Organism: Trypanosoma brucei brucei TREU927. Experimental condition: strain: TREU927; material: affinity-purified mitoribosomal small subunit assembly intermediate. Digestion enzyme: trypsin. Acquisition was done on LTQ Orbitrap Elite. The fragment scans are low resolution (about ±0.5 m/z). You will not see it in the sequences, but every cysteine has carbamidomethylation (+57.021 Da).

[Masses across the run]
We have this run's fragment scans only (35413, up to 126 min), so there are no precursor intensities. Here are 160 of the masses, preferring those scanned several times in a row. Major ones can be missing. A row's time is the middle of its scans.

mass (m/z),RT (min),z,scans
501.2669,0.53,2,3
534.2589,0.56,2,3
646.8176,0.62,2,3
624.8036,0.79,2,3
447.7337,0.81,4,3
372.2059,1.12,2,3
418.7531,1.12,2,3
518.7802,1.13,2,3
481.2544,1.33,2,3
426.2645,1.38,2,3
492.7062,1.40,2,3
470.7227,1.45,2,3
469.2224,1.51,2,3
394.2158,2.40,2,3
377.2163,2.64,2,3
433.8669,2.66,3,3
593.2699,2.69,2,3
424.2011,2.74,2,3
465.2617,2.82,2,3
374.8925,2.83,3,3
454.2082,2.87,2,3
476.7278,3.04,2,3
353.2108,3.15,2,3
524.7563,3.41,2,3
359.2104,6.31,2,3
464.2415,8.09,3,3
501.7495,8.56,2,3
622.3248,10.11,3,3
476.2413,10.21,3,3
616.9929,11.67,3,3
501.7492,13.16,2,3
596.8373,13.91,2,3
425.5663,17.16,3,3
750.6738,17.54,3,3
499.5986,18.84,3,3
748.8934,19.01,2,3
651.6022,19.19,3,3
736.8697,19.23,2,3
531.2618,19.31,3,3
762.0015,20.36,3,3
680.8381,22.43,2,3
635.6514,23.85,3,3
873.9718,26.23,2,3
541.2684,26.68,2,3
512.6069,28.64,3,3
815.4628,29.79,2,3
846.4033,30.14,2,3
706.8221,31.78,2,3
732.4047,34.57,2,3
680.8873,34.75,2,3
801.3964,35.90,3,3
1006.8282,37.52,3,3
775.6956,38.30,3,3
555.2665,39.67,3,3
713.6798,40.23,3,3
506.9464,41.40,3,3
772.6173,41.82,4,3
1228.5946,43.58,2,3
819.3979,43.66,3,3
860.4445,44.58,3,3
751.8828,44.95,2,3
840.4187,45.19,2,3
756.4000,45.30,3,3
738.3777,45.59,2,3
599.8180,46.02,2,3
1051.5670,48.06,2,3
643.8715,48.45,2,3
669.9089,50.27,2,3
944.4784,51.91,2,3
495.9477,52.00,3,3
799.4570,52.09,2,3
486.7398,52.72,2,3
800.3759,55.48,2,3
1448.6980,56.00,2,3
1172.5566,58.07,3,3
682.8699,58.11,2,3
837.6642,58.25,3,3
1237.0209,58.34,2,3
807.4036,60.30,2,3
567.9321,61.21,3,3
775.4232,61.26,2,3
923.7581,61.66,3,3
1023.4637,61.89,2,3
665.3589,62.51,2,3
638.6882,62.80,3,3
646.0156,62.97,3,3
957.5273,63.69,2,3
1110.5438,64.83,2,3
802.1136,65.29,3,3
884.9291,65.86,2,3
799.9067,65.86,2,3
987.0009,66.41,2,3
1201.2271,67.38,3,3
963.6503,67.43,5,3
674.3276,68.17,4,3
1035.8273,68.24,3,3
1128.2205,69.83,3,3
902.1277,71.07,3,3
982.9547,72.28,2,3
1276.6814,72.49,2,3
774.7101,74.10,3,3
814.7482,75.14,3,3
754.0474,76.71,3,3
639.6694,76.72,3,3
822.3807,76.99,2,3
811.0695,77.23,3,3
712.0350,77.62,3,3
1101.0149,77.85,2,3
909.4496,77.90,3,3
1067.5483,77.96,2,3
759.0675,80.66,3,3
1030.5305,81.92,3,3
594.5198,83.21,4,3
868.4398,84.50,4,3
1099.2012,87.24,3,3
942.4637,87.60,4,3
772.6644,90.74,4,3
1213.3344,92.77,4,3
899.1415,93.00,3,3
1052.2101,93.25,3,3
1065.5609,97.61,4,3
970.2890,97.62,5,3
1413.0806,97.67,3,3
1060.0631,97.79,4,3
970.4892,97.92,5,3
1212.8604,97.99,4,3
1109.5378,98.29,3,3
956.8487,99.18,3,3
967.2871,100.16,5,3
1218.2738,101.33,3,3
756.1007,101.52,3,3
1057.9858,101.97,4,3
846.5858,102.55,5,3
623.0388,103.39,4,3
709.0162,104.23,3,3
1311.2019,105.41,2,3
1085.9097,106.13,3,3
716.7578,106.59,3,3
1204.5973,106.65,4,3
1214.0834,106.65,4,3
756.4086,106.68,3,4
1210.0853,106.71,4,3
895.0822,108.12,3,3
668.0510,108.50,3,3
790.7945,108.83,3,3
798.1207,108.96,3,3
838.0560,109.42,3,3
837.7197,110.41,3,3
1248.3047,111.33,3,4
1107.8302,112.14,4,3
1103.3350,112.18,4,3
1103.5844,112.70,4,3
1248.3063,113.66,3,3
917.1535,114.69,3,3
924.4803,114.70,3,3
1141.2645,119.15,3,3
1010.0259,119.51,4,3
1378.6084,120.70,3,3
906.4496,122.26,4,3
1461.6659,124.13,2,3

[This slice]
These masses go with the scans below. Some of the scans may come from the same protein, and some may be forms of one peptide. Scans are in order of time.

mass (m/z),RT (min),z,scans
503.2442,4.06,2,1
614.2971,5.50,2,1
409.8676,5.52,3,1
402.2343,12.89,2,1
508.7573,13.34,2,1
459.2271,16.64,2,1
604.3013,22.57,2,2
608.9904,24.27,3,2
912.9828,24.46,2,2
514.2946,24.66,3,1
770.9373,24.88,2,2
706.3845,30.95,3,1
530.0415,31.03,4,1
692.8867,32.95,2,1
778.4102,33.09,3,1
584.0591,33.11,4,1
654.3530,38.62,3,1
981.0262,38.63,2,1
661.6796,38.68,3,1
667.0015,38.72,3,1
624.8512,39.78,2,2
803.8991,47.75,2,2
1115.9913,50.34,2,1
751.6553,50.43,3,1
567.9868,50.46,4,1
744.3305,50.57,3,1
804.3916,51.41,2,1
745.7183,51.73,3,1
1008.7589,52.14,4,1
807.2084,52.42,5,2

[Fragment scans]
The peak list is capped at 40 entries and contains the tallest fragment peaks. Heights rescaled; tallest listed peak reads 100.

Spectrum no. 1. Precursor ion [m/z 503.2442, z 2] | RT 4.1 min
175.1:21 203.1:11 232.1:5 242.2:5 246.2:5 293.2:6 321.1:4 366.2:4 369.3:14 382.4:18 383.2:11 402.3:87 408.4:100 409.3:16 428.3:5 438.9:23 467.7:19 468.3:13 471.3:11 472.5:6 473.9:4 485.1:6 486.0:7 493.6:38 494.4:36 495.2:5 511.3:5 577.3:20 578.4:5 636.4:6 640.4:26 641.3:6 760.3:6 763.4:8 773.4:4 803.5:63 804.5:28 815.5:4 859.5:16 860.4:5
Annotation: 246.2 (y2 +VK); 511.3 (y4 +QH); 640.4 (y5 +E); 803.5 (y6 +Y); 402.3 (y6^2+); 467.7 (y7^2+ +M); 203.1 (b2 +AM); 495.2 (b4 +YE); 760.3 (b6 +QH); 859.5 (b7 +V); 175.1 (a2); 641.3 (y5 isotope); 804.5 (y6 isotope); 860.4 (b7 isotope)
Best candidate: AMYEQHVK 99%
Protein: Uncharacterized protein (30M24.380, Q586P5)

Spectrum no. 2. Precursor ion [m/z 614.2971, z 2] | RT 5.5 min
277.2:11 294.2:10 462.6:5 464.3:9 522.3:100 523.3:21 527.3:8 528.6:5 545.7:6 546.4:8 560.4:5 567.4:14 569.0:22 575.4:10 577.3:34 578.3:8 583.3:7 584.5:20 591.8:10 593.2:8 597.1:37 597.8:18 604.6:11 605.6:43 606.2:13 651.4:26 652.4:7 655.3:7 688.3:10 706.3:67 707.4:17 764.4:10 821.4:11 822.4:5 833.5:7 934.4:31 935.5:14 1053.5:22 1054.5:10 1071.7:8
Annotation: 464.3 (y3 +CER); 577.3 (y4 +I); 706.3 (y5 +E); 821.4 (y6 +D); 934.4 (y7 +L); 545.7 (y8^2+ +R); 294.2 (b2 +HR); 522.3 (b4 +LD); 651.4 (b5 +E); 764.4 (b6 +I); 1053.5 (b8 +CE); 527.3 (b8^2+); 688.3 (y5-18); 277.2 (b2-17); 605.6 (prec-18^2+); 606.2 (prec-17^2+); 523.3 (b4 isotope); 578.3 (y4 isotope); 652.4 (b5 isotope); 707.4 (y5 isotope); 822.4 (y6 isotope); 935.5 (y7 isotope); 1054.5 (b8 isotope)
Best candidate: HRLDEICER 99%
Protein: Uncharacterized protein (30M24.380, Q586P5)

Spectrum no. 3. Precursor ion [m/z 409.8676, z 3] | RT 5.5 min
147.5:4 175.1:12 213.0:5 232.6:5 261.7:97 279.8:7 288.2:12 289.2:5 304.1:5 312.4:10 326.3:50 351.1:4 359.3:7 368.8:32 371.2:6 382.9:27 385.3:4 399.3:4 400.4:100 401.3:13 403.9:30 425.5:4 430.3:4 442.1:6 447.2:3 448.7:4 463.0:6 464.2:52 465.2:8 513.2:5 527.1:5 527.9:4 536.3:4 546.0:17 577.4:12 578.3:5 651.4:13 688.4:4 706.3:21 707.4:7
Same neutral mass as scan 2, in a different charge state and at about the same time. The peaks in common include scan 2's b5, y3, y4, y5 and y8^2+.
Annotation: 175.1 (y1 +R); 304.1 (y2 +E); 464.2 (y3 +C); 232.6 (y3^2+); 577.4 (y4 +I); 706.3 (y5 +E); 546.0 (y8^2+ +RLD); 261.7 (b4^2+); 651.4 (b5 +E); 326.3 (b5^2+); 382.9 (b6^2+ +I); 447.2 (y3-17); 403.9 (prec-18^3+); 465.2 (y3 isotope); 578.3 (y4 isotope); 707.4 (y5 isotope)
Best candidate: HRLDEICER 99%
Protein: Uncharacterized protein (30M24.380, Q586P5)

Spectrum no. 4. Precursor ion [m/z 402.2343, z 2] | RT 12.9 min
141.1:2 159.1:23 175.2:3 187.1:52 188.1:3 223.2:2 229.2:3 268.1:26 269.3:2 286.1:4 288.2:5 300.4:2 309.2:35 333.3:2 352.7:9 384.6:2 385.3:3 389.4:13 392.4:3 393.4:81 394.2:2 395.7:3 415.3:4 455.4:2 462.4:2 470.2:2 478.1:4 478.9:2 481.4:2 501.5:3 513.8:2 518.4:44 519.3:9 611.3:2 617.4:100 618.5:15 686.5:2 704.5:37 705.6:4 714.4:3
Annotation: 175.2 (y1 +R); 288.2 (y2 +L); 389.4 (y3 +T); 518.4 (y4 +E); 617.4 (y5 +V); 309.2 (y5^2+); 704.5 (y6 +S); 352.7 (y6^2+); 187.1 (b2 +VS); 286.1 (b3 +V); 415.3 (b4 +E); 686.5 (y6-18); 268.1 (b3-18); 159.1 (a2); 393.4 (prec-18^2+); 519.3 (y4 isotope); 618.5 (y5 isotope); 705.6 (y6 isotope)
Best candidate: VSVETLR 99%
Protein: Uncharacterized protein (30M24.380, Q586P5)

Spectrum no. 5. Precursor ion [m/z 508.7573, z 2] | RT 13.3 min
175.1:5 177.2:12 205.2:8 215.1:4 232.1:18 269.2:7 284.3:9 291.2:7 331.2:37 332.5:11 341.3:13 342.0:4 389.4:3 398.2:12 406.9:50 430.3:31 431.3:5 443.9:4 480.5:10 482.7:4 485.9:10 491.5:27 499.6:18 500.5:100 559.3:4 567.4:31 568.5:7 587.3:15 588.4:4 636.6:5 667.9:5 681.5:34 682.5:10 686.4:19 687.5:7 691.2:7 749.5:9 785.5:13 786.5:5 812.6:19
Annotation: 175.1 (y1 +R); 232.1 (y2 +G); 331.2 (y3 +V); 430.3 (y4 +V); 567.4 (y5 +H); 284.3 (y5^2+); 681.5 (y6 +N); 341.3 (y6^2+); 812.6 (y7 +M); 406.9 (y7^2+); 480.5 (y8^2+ +F); 205.2 (b2 +GF); 587.3 (b5 +MNH); 686.4 (b6 +V); 785.5 (b7 +V); 177.2 (a2); 559.3 (a5); 499.6 (prec-18^2+); 431.3 (y4 isotope); 568.5 (y5 isotope); 588.4 (b5 isotope); 682.5 (y6 isotope); 687.5 (b6 isotope); 786.5 (b7 isotope)
Best candidate: GFMNHVVGR 99%
Protein: Uncharacterized protein (30M24.380, Q586P5)

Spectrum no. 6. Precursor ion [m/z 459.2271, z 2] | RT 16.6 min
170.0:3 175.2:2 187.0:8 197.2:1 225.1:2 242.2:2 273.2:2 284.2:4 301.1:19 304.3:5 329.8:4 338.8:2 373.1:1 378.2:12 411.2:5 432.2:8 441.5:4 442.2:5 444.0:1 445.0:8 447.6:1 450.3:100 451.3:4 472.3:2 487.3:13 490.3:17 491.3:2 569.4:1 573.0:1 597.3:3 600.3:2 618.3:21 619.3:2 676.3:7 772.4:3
Annotation: 175.2 (y1 +R); 304.3 (y2 +E); 490.3 (y3 +W); 676.3 (y5 +GE); 329.8 (y5-18^2+); 772.4 (y6-17); 225.1 (b2-17); 411.2 (b4-17); 597.3 (b5-17); 450.3 (prec-18^2+); 491.3 (y3 isotope)
Best candidate: QLGEWER 85%; another sequence or form 15%
Protein: Uncharacterized protein (30M24.380, Q586P5)

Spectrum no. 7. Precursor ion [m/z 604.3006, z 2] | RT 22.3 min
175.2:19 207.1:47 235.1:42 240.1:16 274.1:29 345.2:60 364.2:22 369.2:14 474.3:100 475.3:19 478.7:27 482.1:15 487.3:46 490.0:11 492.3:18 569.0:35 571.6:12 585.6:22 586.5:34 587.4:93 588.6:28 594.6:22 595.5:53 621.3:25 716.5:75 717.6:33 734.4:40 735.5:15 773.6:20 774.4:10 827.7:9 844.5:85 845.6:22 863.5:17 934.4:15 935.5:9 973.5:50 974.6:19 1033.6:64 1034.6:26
Annotation: 175.2 (y1 +R); 274.1 (y2 +V); 345.2 (y3 +A); 474.3 (y4 +E); 587.4 (y5 +I); 716.5 (y6 +E); 844.5 (y7 +Q); 973.5 (y8 +E); 487.3 (y8^2+); 569.0 (y9^2+ +Y); 235.1 (b2 +AY); 364.2 (b3 +E); 492.3 (b4 +Q); 621.3 (b5 +E); 734.4 (b6 +I); 863.5 (b7 +E); 934.4 (b8 +A); 1033.6 (b9 +V); 207.1 (a2); 595.5 (prec-18^2+); 588.6 (y5 isotope); 717.6 (y6 isotope); 735.5 (b6 isotope); 845.6 (y7 isotope); 935.5 (b8 isotope); 974.6 (y8 isotope); 1034.6 (b9 isotope)
Best candidate: AYEQEIEAVR 99%
Protein: Uncharacterized protein (30M24.380, Q586P5)

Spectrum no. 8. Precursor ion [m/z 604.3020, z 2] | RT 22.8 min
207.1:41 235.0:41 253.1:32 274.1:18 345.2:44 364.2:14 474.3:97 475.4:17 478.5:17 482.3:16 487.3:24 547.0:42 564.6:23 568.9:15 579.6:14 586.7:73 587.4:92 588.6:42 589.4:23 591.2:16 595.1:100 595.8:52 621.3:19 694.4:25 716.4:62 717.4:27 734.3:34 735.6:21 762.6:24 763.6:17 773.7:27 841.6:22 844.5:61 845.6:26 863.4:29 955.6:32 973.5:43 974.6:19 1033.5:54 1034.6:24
Same precursor as scan 7. Recurring here: that scan's y3, y4, y5, y6, y7, y8, y8^2+ and y9^2+.
Annotation: 274.1 (y2 +VR); 345.2 (y3 +A); 474.3 (y4 +E); 587.4 (y5 +I); 716.4 (y6 +E); 844.5 (y7 +Q); 973.5 (y8 +E); 487.3 (y8^2+); 568.9 (y9^2+ +Y); 235.0 (b2 +AY); 364.2 (b3 +E); 621.3 (b5 +QE); 734.3 (b6 +I); 863.4 (b7 +E); 1033.5 (b9 +AV); 478.5 (y8-18^2+); 207.1 (a2); 595.1 (prec-18^2+); 475.4 (y4 isotope); 717.4 (y6 isotope); 845.6 (y7 isotope); 974.6 (y8 isotope); 1034.6 (b9 isotope)
Best candidate: AYEQEIEAVR 99%
Protein: Uncharacterized protein (30M24.380, Q586P5)

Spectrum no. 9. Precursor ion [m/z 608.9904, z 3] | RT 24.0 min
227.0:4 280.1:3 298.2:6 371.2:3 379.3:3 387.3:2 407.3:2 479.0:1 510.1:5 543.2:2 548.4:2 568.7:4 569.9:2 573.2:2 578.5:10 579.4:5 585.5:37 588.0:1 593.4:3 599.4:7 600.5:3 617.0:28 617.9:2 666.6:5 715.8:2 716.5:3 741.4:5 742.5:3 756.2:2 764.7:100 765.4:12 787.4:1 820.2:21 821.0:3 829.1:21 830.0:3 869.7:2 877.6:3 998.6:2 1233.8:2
Annotation: 387.3 (y3 +VLR); 741.4 (y6 +PQE); 371.2 (y6^2+); 998.6 (y8 +EQ); 568.7 (y9^2+ +H); 379.3 (y9^3+); 617.0 (y10^2+ +P); 666.6 (y11^2+ +V); 715.8 (y12^2+ +V); 764.7 (y13^2+ +P); 510.1 (y13^3+); 829.1 (y14^2+ +E); 877.6 (y15^2+ +P); 585.5 (y15^3+); 298.2 (b3 +APE); 593.4 (b6 +PVV); 543.2 (b10^2+); 820.2 (y14-18^2+); 280.1 (b3-18); 742.5 (y6 isotope)
Best candidate: APEPVVPHEQPQEVLR 99%
Protein: Uncharacterized protein (30M24.380, Q586P5)

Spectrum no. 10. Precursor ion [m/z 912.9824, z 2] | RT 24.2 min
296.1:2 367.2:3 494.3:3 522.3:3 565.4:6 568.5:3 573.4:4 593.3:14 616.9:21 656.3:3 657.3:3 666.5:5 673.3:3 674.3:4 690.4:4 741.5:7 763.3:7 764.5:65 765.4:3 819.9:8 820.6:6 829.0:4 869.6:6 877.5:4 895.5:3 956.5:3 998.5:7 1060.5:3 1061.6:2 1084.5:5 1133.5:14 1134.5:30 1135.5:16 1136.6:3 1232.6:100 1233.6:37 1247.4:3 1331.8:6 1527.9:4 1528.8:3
The same neutral mass as scan 9, at another charge and at about the same time. Shared peaks include scan 9's y6, y8, y9^2+, y10^2+, y11^2+, y13^2+, y14^2+ and y15^2+.
Annotation: 741.5 (y6); 869.6 (y7 +Q); 998.5 (y8 +E); 568.5 (y9^2+ +H); 1232.6 (y10 +P); 616.9 (y10^2+); 1331.8 (y11 +V); 666.5 (y11^2+); 1527.9 (y13 +PV); 764.5 (y13^2+); 829.0 (y14^2+ +E); 877.5 (y15^2+ +P); 494.3 (b5); 593.3 (b6 +V); 690.4 (b7 +P); 956.5 (b9 +HE); 1084.5 (b10 +Q); 819.9 (y14-18^2+); 673.3 (b7-17); 367.2 (a4); 565.4 (a6); 1233.6 (y10 isotope); 1528.8 (y13 isotope)
Best candidate: APEPVVPHEQPQEVLR 99%
Protein: Uncharacterized protein (30M24.380, Q586P5)

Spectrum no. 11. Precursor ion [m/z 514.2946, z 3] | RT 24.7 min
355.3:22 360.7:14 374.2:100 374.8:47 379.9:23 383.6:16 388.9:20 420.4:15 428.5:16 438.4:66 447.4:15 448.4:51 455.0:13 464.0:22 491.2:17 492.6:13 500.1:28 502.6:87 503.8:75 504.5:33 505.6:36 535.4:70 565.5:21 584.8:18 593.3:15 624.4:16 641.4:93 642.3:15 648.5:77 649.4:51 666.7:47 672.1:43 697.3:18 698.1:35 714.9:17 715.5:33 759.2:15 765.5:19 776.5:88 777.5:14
Annotation: 420.4 (y4); 535.4 (y5 +D); 648.5 (y6 +L); 776.5 (y7 +Q); 388.9 (y7^2+); 438.4 (y8^2+ +V); 355.3 (b3 +RVV); 565.5 (b5 +PL); 666.7 (b6 +T); 765.5 (b7 +V); 383.6 (b7^2+); 447.4 (b8^2+ +Q); 698.1 (b13^2+); 624.4 (b12-18^2+); 777.5 (y7 isotope)
Best candidate: RVVPLTVQLDSGEK 99%
Protein: Uncharacterized protein (30M24.380, Q586P5)

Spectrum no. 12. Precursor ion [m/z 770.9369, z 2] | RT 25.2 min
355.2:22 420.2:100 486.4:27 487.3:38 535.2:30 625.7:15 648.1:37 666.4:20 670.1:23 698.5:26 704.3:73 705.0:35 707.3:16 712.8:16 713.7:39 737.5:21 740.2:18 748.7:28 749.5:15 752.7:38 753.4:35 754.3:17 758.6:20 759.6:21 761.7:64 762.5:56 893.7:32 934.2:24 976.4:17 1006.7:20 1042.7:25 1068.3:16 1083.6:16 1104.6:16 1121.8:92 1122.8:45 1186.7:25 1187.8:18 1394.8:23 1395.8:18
Same neutral mass as scan 11, in a different charge state. Shared peaks include that scan's b3, b6, y4, y5 and y6.
Annotation: 420.2 (y4); 535.2 (y5 +D); 648.1 (y6 +L); 976.4 (y9 +TVQ); 1186.7 (y11 +PL); 355.2 (b3 +RVV); 666.4 (b6 +PLT); 893.7 (b8 +VQ); 1006.7 (b9 +L); 1121.8 (b10 +D); 1394.8 (b13 +SGE); 1104.6 (b10-17); 737.5 (a7); 761.7 (prec-18^2+); 1122.8 (b10 isotope); 1187.8 (y11 isotope); 1395.8 (b13 isotope)
Best candidate: RVVPLTVQLDSGEK 99%
Protein: Uncharacterized protein (30M24.380, Q586P5)

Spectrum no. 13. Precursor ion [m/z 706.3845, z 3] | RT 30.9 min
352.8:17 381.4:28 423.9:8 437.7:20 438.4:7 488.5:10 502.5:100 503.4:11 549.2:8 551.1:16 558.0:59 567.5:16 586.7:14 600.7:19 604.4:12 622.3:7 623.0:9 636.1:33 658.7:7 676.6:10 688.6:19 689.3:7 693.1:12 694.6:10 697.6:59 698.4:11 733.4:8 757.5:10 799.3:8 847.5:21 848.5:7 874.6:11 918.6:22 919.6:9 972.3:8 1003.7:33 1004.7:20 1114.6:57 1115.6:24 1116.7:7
Annotation: 503.4 (y4); 604.4 (y5 +T); 733.4 (y6 +E); 847.5 (y7 +N); 918.6 (y8 +A); 1114.6 (y10 +PV); 558.0 (y10^2+); 622.3 (y11^2+ +E); 567.5 (b5); 352.8 (b6^2+ +H); 381.4 (b7^2+ +G); 874.6 (b8 +L); 1003.7 (b9 +E); 502.5 (b9^2+); 551.1 (b10^2+ +P); 600.7 (b11^2+ +V); 636.1 (b12^2+ +A); 693.1 (b13^2+ +N); 757.5 (b14^2+ +E); 848.5 (y7 isotope); 919.6 (y8 isotope); 1004.7 (b9 isotope); 1115.6 (y10 isotope)
Best candidate: RLALLHGLEPVANETAQER 99%
Protein: Uncharacterized protein (30M24.380, Q586P5)

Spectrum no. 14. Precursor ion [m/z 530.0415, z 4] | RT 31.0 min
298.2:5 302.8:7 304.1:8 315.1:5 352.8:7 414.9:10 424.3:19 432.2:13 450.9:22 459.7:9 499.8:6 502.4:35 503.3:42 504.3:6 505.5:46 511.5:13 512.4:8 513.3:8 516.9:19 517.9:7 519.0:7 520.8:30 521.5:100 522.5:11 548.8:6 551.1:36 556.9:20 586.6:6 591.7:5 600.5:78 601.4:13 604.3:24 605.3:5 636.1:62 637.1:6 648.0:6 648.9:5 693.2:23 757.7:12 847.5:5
Same neutral mass as scan 13, at another charge and at about the same time. Shared peaks include scan 13's b10^2+, b11^2+, b12^2+, b13^2+, b14^2+, y4, y5 and y7.
Annotation: 304.1 (y2 +ER); 432.2 (y3 +Q); 503.3 (y4 +A); 604.3 (y5 +T); 302.8 (y5^2+); 847.5 (y7 +NE); 459.7 (y8^2+ +A); 352.8 (b6^2+); 502.4 (b9^2+ +GLE); 551.1 (b10^2+ +P); 600.5 (b11^2+ +V); 636.1 (b12^2+ +A); 693.2 (b13^2+ +N); 757.7 (b14^2+ +E); 505.5 (b14^3+); 424.3 (y7^2+ or b12^3+); 504.3 (y4 isotope); 605.3 (y5 isotope)
Best candidate: RLALLHGLEPVANETAQER 99%
Protein: Uncharacterized protein (30M24.380, Q586P5)

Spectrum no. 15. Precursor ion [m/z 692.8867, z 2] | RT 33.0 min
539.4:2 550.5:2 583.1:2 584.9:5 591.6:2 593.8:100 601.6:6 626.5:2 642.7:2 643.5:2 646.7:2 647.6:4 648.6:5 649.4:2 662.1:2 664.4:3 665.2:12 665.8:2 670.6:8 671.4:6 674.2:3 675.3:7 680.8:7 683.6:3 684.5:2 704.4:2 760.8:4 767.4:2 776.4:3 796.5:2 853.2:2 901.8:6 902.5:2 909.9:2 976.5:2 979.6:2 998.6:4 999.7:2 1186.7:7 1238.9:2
Relative to scan 12, this peptide measures about 156.10 Da lighter. The peaks in common include scan 12's y9 and y11. Shifted by that mass: that scan's b13 to 1238.9 (b12 here).
Annotation: 776.4 (y7); 976.5 (y9 +TV); 1186.7 (y11 +PL); 593.8 (y11^2+); 643.5 (y12^2+ +V); 1238.9 (b12)
Best candidate: VVPLTVQLDSGEK 99%
Protein: Uncharacterized protein (30M24.380, Q586P5)

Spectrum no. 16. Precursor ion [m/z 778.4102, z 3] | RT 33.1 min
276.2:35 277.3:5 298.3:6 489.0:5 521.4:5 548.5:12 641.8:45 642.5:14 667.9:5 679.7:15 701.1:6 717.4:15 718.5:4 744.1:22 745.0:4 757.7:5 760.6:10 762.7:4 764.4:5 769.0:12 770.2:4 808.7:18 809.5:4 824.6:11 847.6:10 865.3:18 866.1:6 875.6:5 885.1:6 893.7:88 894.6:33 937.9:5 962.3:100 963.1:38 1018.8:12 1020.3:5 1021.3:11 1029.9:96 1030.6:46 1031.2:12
Annotation: 276.2 (y2 +TR); 875.6 (y7); 489.0 (y8^2+ +T); 744.1 (y13^2+); 808.7 (y14^2+ +E); 865.3 (y15^2+ +L); 893.7 (y16^2+ +G); 962.3 (y17^2+ +H); 641.8 (y17^3+); 1018.8 (y18^2+ +L); 717.4 (y19^3+ +L); 298.3 (b3 +LAL); 548.5 (b5 +LH); 847.6 (b8 +GLE); 1029.9 (b19^2+); 679.7 (b13^2+ or y18^3+)
Best candidate: LALLHGLEPVANETAQERDTR 99%
Protein: Uncharacterized protein (30M24.380, Q586P5)

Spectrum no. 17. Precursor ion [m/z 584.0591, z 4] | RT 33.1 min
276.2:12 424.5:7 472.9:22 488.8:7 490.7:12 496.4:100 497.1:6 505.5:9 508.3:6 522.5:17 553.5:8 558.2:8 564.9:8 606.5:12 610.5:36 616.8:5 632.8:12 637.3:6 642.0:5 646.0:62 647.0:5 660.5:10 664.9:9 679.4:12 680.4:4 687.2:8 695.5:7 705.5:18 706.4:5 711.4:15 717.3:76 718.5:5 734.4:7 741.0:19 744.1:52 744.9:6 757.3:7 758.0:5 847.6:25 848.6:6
Same neutral mass as scan 16, in a different charge state and at about the same time. Recurring here: that scan's b8, y2, y8^2+, y13^2+ and y19^3+.
Annotation: 276.2 (y2 +TR); 488.8 (y8^2+); 553.5 (y9^2+ +E); 610.5 (y10^2+ +N); 646.0 (y11^2+ +A); 695.5 (y12^2+ +V); 744.1 (y13^2+ +P); 496.4 (y13^3+); 717.3 (y19^3+); 741.0 (y20^3+ +A); 847.6 (b8); 424.5 (b8^2+); 472.9 (b9^2+ +P); 522.5 (b10^2+ +V); 558.2 (b11^2+ +A); 679.4 (b13^2+ or y18^3+); 848.6 (b8 isotope)
Best candidate: LALLHGLEPVANETAQERDTR 99%
Protein: Uncharacterized protein (30M24.380, Q586P5)

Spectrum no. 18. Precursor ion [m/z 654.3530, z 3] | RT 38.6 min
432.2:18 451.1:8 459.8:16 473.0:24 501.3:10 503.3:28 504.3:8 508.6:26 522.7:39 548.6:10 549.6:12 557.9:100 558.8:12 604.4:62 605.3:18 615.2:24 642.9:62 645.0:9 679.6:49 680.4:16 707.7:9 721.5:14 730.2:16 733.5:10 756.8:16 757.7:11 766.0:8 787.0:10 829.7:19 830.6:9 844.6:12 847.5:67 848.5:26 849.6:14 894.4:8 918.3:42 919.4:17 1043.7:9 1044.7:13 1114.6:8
Relative to scan 13, the neutral mass is about 156.09 Da lighter. Shared peaks include that scan's y4, y5 and y8. Moved by the same mass, divided by the ion's charge: that scan's b10^2+ to 473.0 (b9^2+ here), b11^2+ to 522.7 (b10^2+ here), b13^2+ to 615.2 (b12^2+ here), b14^2+ to 679.6 (b13^2+ here).
Annotation: 432.2 (y3 +QER); 503.3 (y4 +A); 604.4 (y5 +T); 918.3 (y8 +ANE); 459.8 (y8^2+); 473.0 (b9^2+); 1043.7 (b10 +V); 522.7 (b10^2+); 615.2 (b12^2+ +AN); 679.6 (b13^2+ +E); 730.2 (b14^2+ +T); 829.7 (b16^2+ +AQ); 894.4 (b17^2+ +E); 557.9 (y10^2+ or b11^2+); 847.5 (b8 or y7); 1114.6 (y10 or b11); 504.3 (y4 isotope); 919.4 (y8 isotope)
Best candidate: LALLHGLEPVANETAQER 99%
Protein: Uncharacterized protein (30M24.380, Q586P5)

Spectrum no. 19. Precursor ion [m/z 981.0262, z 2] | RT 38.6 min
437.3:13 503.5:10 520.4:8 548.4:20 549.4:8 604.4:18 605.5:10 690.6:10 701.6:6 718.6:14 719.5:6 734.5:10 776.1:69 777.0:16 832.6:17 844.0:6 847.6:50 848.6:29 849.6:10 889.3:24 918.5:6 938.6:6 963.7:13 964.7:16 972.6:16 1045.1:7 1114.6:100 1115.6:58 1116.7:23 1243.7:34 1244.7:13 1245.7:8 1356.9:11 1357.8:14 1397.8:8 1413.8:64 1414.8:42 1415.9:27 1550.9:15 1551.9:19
The same neutral mass as scan 18, at another charge and at about the same time. The peaks in common include scan 18's y4, y5 and y8.
Annotation: 503.5 (y4); 604.4 (y5 +T); 918.5 (y8 +ANE); 1114.6 (y10 +PV); 1243.7 (y11 +E); 1356.9 (y12 +L); 1413.8 (y13 +G); 1550.9 (y14 +H); 776.1 (y14^2+); 832.6 (y15^2+ +L); 889.3 (y16^2+ +L); 548.4 (b5); 718.6 (b7 +GL); 1357.8 (b13); 701.6 (b7-17); 520.4 (a5); 690.6 (a7); 847.6 (y7 or b8); 549.4 (b5 isotope); 719.5 (b7 isotope); 1115.6 (y10 isotope); 1244.7 (y11 isotope); 1414.8 (y13 isotope)
Best candidate: LALLHGLEPVANETAQER 99%
Protein: Uncharacterized protein (30M24.380, Q586P5)

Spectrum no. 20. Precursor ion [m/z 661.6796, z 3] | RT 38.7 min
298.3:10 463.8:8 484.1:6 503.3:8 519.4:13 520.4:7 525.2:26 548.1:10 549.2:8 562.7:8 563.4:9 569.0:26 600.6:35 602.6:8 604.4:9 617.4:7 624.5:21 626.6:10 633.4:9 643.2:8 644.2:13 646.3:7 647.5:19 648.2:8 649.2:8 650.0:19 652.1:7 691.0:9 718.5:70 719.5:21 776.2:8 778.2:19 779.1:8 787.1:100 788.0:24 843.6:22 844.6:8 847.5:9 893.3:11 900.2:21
Compared with scan 19, the neutral mass is about 21.98 Da heavier. Shared peaks include that scan's y4 and y5. Moved by the same mass, divided by the ion's charge: that scan's y14^2+ to 787.1, y15^2+ to 843.6, y16^2+ to 900.2.
Annotation: 503.3 (y4); 604.4 (y5 +T); 847.5 (y7 +NE); 633.4 (y11^2+); 787.1 (y14^2+ +HGL); 843.6 (y15^2+ +L); 900.2 (y16^2+ +L); 600.6 (y16^3+); 298.3 (b3 +LAL); 484.1 (b9^2+); 569.0 (b11^2+ +VA); 718.5 (b7 or y13^2+)
Best candidate: LALLHGLEPVANETAQER plus a sodium ion in place of a proton (+21.982 Da), site not determined 90%
Protein: Uncharacterized protein (30M24.380, Q586P5)

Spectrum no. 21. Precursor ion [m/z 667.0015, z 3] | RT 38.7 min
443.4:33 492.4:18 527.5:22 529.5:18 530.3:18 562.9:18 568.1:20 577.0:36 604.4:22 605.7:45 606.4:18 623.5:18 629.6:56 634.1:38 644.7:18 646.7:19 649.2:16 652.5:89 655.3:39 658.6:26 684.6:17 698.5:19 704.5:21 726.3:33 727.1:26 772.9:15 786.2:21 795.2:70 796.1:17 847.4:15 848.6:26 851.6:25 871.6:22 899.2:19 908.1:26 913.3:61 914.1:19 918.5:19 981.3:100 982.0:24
Relative to scan 19, this peptide measures about 37.94 Da heavier. Recurring here: scan 19's y5 and y8. Moved by the same mass, divided by the ion's charge: scan 19's y14^2+ to 795.2, y15^2+ to 851.6, y16^2+ to 908.1.
Annotation: 604.4 (y5); 847.4 (y7 +NE); 918.5 (y8 +A); 726.3 (y13^2+); 795.2 (y14^2+ +H); 851.6 (y15^2+ +L); 908.1 (y16^2+ +L); 605.7 (y16^3+); 629.6 (y17^3+ +A); 443.4 (b8^2+); 577.0 (b11^2+ +PVA); 634.1 (b12^2+ +N); 848.6 (b16^2+); 913.3 (b17^2+ +E); 530.3 (b5-18 or y14^3+); 568.1 (b11-18^2+ or y15^3+)
Best candidate: LALLHGLEPVANETAQER and a calcium ion in place of two protons (+37.947 Da), position not fixed by the fragments 90%
Protein: Uncharacterized protein (30M24.380, Q586P5)

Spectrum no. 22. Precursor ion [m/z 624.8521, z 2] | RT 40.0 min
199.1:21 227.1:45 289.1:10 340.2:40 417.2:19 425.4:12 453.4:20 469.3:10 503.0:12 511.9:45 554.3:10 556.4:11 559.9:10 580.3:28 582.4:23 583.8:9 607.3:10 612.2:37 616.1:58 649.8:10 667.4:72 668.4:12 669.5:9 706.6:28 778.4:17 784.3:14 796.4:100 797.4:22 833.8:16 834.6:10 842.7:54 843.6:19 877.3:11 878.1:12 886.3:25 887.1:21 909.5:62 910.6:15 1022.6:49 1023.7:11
Annotation: 289.1 (y2 +NR); 417.2 (y3 +Q); 580.3 (y4 +Y); 667.4 (y5 +S); 796.4 (y6 +E); 909.5 (y7 +L); 1022.6 (y8 +L); 511.9 (y8^2+); 227.1 (b2 +LL); 340.2 (b3 +L); 453.4 (b4 +L); 582.4 (b5 +E); 503.0 (y8-18^2+); 199.1 (a2); 425.4 (a4); 616.1 (prec-18^2+); 668.4 (y5 isotope); 797.4 (y6 isotope); 910.6 (y7 isotope); 1023.7 (y8 isotope)
Best candidate: LLLLESYQNR 99%
Protein: Uncharacterized protein (30M24.380, Q586P5)

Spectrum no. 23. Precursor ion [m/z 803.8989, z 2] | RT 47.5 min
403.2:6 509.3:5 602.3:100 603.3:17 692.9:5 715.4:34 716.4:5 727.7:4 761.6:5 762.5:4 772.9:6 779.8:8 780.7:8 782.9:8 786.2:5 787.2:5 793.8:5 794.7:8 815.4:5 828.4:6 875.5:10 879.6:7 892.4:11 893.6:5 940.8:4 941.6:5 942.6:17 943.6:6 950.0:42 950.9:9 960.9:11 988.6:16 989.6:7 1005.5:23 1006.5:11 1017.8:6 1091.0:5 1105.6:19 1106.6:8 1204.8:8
Annotation: 602.3 (y5); 715.4 (y6 +L); 828.4 (y7 +L); 942.6 (y8 +N); 1105.6 (y9 +Y); 1204.8 (y10 +V); 403.2 (b4); 892.4 (b8); 1005.5 (b9 +L); 875.5 (b8-17); 988.6 (b9-17); 603.3 (y5 isotope); 716.4 (y6 isotope); 893.6 (b8 isotope); 943.6 (y8 isotope); 989.6 (b9-17 isotope); 1006.5 (b9 isotope); 1106.6 (y9 isotope)
Best candidate: VDGMVYNLLPNSER 90%
Protein: Uncharacterized protein (30M24.380, Q586P5)

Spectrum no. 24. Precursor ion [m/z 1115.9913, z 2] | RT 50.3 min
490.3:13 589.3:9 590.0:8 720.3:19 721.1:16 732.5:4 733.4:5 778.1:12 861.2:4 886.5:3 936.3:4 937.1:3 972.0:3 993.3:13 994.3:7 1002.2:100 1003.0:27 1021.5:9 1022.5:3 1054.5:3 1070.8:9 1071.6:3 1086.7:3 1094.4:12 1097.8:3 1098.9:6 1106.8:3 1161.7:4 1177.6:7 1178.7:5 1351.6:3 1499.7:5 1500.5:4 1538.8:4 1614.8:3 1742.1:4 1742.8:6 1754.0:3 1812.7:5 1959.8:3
Annotation: 490.3 (y4); 732.5 (y6 +LE); 1021.5 (y8 +CE); 1177.6 (y9 +R); 589.3 (y9^2+); 720.3 (y11^2+ +FD); 778.1 (y12^2+ +D); 1002.2 (y16^2+); 1054.5 (b9); 1499.7 (b12 +RCE); 1812.7 (b15 +LEA); 1959.8 (b16 +F); 993.3 (y16-18^2+); 1022.5 (y8 isotope); 1178.7 (y9 isotope); 1500.5 (b12 isotope)
Best candidate: IDMTSEDFDRCELEAFPR 99%
Protein: Uncharacterized protein (30M24.380, Q586P5)

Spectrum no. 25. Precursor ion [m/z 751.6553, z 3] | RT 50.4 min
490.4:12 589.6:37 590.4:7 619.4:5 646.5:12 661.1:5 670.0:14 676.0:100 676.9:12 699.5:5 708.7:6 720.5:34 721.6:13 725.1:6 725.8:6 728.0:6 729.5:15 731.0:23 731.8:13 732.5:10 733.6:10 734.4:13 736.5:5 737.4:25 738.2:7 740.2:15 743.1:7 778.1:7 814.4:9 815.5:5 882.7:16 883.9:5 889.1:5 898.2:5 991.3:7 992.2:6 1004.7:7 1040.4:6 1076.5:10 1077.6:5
Against scan 24, the neutral mass is about 21.98 Da heavier. The peaks in common include scan 24's y4, y6, y9^2+ and y11^2+. Shifted by that mass: scan 24's b9 to 1076.5.
Annotation: 490.4 (y4); 619.4 (y5 +E); 732.5 (y6 +L); 589.6 (y9^2+ +RCE); 720.5 (y11^2+ +FD); 676.0 (y16^3+); 814.4 (b7); 1076.5 (b9 +FD); 882.7 (b14^2+); 815.5 (b7 isotope); 1077.6 (b9 isotope)
Best candidate: IDMTSEDFDRCELEAFPR and a sodium ion in place of a proton (+21.982 Da), position not fixed by the fragments 90%
Protein: Uncharacterized protein (30M24.380, Q586P5)

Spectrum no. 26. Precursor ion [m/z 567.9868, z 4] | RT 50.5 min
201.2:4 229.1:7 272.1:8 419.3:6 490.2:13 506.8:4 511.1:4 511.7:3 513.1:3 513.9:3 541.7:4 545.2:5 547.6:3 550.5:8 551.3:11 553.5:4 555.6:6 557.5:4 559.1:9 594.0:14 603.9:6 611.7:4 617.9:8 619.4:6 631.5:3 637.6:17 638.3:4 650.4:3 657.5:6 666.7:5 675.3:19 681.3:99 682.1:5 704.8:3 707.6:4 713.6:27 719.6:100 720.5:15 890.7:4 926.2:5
Compared with scan 25, this peptide measures about 15.97 Da heavier. Recurring here: that scan's y4 and y5. Moved by the same mass, divided by the ion's charge: scan 25's y16^3+ to 681.3.
Annotation: 272.1 (y2 +PR); 419.3 (y3 +F); 490.2 (y4 +A); 619.4 (y5 +E); 637.6 (y15^3+); 681.3 (y16^3+ +M); 719.6 (y17^3+ +D); 229.1 (b2 +ID); 704.8 (b11^2+); 201.2 (a2); 675.3 (y16-18^3+ or y16-17^3+); 713.6 (y17-18^3+ or y17-17^3+)
Best candidate: IDMTSEDFDRCELEAFPR + a calcium ion in place of two protons (+37.947 Da) (site open) 90%
Protein: Uncharacterized protein (30M24.380, Q586P5)

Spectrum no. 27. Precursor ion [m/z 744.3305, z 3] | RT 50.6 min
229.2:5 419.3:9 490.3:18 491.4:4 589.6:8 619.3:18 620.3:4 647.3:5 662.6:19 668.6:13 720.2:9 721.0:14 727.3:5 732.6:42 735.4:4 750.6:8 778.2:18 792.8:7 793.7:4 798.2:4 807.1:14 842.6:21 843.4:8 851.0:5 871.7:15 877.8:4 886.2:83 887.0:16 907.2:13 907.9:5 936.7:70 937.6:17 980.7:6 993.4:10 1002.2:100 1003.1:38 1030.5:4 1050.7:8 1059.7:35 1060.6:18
The same neutral mass as scan 24, in a different charge state and at about the same time. The peaks in common include scan 24's y4, y6, y9^2+, y11^2+, y12^2+ and y16^2+.
Annotation: 419.3 (y3 +FPR); 490.3 (y4 +A); 619.3 (y5 +E); 732.6 (y6 +L); 589.6 (y9^2+ +RCE); 720.2 (y11^2+ +FD); 778.2 (y12^2+ +D); 842.6 (y13^2+ +E); 886.2 (y14^2+ +S); 936.7 (y15^2+ +T); 1002.2 (y16^2+ +M); 668.6 (y16^3+); 1059.7 (y17^2+ +D); 229.2 (b2 +ID); 750.6 (b12^2+); 807.1 (b13^2+ +L); 871.7 (b14^2+ +E); 907.2 (b15^2+ +A); 980.7 (b16^2+ +F); 662.6 (y16-18^3+); 1050.7 (y17-18^2+); 491.4 (y4 isotope); 620.3 (y5 isotope)
Best candidate: IDMTSEDFDRCELEAFPR 99%
Protein: Uncharacterized protein (30M24.380, Q586P5)

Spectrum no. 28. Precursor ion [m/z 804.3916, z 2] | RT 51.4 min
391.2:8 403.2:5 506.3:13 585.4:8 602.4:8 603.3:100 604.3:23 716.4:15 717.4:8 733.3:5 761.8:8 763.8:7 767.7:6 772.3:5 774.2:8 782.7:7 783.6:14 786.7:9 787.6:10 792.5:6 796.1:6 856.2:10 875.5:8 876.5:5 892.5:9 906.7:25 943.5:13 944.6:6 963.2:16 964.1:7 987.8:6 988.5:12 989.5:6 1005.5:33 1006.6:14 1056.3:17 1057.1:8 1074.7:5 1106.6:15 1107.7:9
Compared with scan 23, this peptide measures about 0.99 Da heavier. The peaks in common include that scan's b4, b8 and b9.
Annotation: 391.2 (y3 +SER); 506.3 (y4 +N[Deamidated]); 603.3 (y5 +P); 716.4 (y6 +L); 943.5 (y8 +NL); 1106.6 (y9 +Y); 403.2 (b4); 892.5 (b8); 1005.5 (b9 +L); 875.5 (b8-17); 988.5 (b9-17); 604.3 (y5 isotope); 717.4 (y6 isotope); 876.5 (b8-17 isotope); 944.6 (y8 isotope); 989.5 (b9-17 isotope); 1006.6 (b9 isotope); 1107.7 (y9 isotope)
Best candidate: VDGMVYNLLPN[Deamidated]SER 95%
Protein: Uncharacterized protein (30M24.380, Q586P5)

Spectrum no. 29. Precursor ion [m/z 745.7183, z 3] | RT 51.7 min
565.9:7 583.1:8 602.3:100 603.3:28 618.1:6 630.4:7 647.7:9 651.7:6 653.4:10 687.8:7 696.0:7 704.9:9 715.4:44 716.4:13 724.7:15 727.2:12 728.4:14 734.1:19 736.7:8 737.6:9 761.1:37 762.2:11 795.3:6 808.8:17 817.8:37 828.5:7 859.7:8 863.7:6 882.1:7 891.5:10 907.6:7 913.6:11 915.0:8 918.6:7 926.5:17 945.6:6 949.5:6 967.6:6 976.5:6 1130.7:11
Against scan 23, this peptide measures about 628.35 Da heavier. The peaks in common include that scan's y5, y6 and y7.
Annotation: 602.3 (y5); 715.4 (y6 +L); 828.5 (y7 +L); 728.4 (b7); 1130.7 (b11); 565.9 (b11^2+); 647.7 (b12^2+ +Y); 761.1 (b14^2+ +NL); 817.8 (b15^2+ +L); 603.3 (y5 isotope); 716.4 (y6 isotope)
Best candidate: TNATIKVDGMVYNLLPNSER 90%
Protein: Uncharacterized protein (30M24.380, Q586P5)

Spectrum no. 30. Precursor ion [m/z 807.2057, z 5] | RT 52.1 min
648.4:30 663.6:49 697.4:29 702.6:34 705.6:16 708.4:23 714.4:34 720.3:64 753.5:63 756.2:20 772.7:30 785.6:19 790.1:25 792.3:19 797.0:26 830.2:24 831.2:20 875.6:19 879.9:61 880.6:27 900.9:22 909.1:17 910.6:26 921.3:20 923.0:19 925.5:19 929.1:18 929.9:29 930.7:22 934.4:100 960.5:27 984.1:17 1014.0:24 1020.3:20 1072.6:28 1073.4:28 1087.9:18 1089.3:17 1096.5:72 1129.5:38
Annotation: 648.4 (y6); 875.6 (y9 +GAV); 772.7 (y15^2+); 929.1 (y18^2+ +VVD); 1087.9 (y21^2+ +ETS); 1072.6 (b8); 1129.5 (b9 +G)
Best candidate: WLTDHQQYGHVVSHGLETSVVDLSHTETGAVLTVSTK 90%
Protein: Uncharacterized protein (30M24.380, Q586P5)

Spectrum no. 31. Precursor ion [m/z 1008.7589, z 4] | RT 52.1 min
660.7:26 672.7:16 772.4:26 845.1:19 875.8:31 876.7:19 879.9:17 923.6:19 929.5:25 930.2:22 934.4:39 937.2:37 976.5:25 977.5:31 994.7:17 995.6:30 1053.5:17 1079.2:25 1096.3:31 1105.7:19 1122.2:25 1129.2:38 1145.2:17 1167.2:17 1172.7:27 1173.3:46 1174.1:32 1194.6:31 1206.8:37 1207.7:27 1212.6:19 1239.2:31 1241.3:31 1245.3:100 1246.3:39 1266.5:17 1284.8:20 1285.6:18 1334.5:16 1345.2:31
Same neutral mass as scan 30, in a different charge state and at about the same time. Shared peaks include that scan's y9, y15^2+ and y18^2+.
Annotation: 875.8 (y9); 976.5 (y10 +T); 1105.7 (y11 +E); 1206.8 (y12 +T); 672.7 (y13^2+ +H); 772.4 (y15^2+ +LS); 929.5 (y18^2+ +VVD); 1172.7 (y23^2+); 1241.3 (y24^2+ +H); 1284.8 (y25^2+ +S); 1334.5 (y26^2+ +V); 1266.5 (b10); 845.1 (b14^2+); 930.2 (b16^2+ +GL); 994.7 (b17^2+ +E); 1345.2 (b24^2+); 1053.5 (b28^3+); 1129.2 (b31^3+ or b20-18^2+); 1245.3 (b22^2+ or y35^3+); 876.7 (y9 isotope); 1207.7 (y12 isotope)
Best candidate: WLTDHQQYGHVVSHGLETSVVDLSHTETGAVLTVSTK 90%
Protein: Uncharacterized protein (30M24.380, Q586P5)

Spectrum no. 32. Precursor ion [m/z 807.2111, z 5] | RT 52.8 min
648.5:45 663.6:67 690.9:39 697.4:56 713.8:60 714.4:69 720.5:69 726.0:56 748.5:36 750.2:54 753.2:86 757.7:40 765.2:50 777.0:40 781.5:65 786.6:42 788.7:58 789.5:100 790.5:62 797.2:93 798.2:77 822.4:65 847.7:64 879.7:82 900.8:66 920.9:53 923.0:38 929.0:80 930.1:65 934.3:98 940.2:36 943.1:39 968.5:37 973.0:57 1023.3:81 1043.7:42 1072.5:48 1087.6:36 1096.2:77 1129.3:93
The same precursor as scan 30. The peaks in common include scan 30's b8, y6, y18^2+ and y21^2+.
Annotation: 648.5 (y6); 929.0 (y18^2+); 1023.3 (y20^2+ +TS); 1087.6 (y21^2+ +E); 781.5 (b6); 1072.5 (b8 +QY)
Best candidate: WLTDHQQYGHVVSHGLETSVVDLSHTETGAVLTVSTK 90%
Protein: Uncharacterized protein (30M24.380, Q586P5)

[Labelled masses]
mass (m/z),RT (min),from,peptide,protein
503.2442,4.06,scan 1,AMYEQHVK,30M24.380
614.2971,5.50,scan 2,HRLDEICER,30M24.380
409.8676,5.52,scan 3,HRLDEICER,30M24.380
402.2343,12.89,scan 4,VSVETLR,30M24.380
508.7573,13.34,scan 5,GFMNHVVGR,30M24.380
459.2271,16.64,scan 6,QLGEWER,30M24.380
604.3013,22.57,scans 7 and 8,AYEQEIEAVR,30M24.380
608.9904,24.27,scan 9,APEPVVPHEQPQEVLR,30M24.380
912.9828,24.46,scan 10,APEPVVPHEQPQEVLR,30M24.380
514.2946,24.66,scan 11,RVVPLTVQLDSGEK,30M24.380
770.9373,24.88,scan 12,RVVPLTVQLDSGEK,30M24.380
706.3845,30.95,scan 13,RLALLHGLEPVANETAQER,30M24.380
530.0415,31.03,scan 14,RLALLHGLEPVANETAQER,30M24.380
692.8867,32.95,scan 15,VVPLTVQLDSGEK,30M24.380
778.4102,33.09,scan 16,LALLHGLEPVANETAQERDTR,30M24.380
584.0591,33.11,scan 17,LALLHGLEPVANETAQERDTR,30M24.380
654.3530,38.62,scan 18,LALLHGLEPVANETAQER,30M24.380
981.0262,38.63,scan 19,LALLHGLEPVANETAQER,30M24.380
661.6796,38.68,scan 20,LALLHGLEPVANETAQER with a sodium ion in place of a proton (+21.982 Da); the site is not settled,30M24.380
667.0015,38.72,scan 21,"LALLHGLEPVANETAQER and a calcium ion in place of two protons (+37.947 Da), position not fixed by the fragments",30M24.380
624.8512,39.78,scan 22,LLLLESYQNR,30M24.380
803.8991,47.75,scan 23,VDGMVYNLLPNSER,30M24.380
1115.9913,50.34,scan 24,IDMTSEDFDRCELEAFPR,30M24.380
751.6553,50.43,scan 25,IDMTSEDFDRCELEAFPR + a sodium ion in place of a proton (+21.982 Da) (site open),30M24.380
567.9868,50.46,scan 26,"IDMTSEDFDRCELEAFPR and a calcium ion in place of two protons (+37.947 Da), position not fixed by the fragments",30M24.380
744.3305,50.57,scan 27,IDMTSEDFDRCELEAFPR,30M24.380
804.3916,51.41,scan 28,VDGMVYNLLPN[Deamidated]SER,30M24.380
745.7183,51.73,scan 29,TNATIKVDGMVYNLLPNSER,30M24.380
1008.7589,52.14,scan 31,WLTDHQQYGHVVSHGLETSVVDLSHTETGAVLTVSTK,30M24.380
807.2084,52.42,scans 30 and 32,WLTDHQQYGHVVSHGLETSVVDLSHTETGAVLTVSTK,30M24.380

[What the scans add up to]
- Scans 1, 2, 3, 4, 5, 6, 7, 8, 9, 10, 11, 12, 13, 14, 15, 16, 17, 18, 19, 20, 21, 22, 23, 24, 25, 26, 27, 28, 29, 30, 31 and 32: 17 peptides of Uncharacterized protein (30M24.380, Q586P5). These scans cover residues 546-567, 569-577, 594-600, 653-662, 666-690, 698-705, 711-717, 724-770 and 773-824 of its 1181 residues.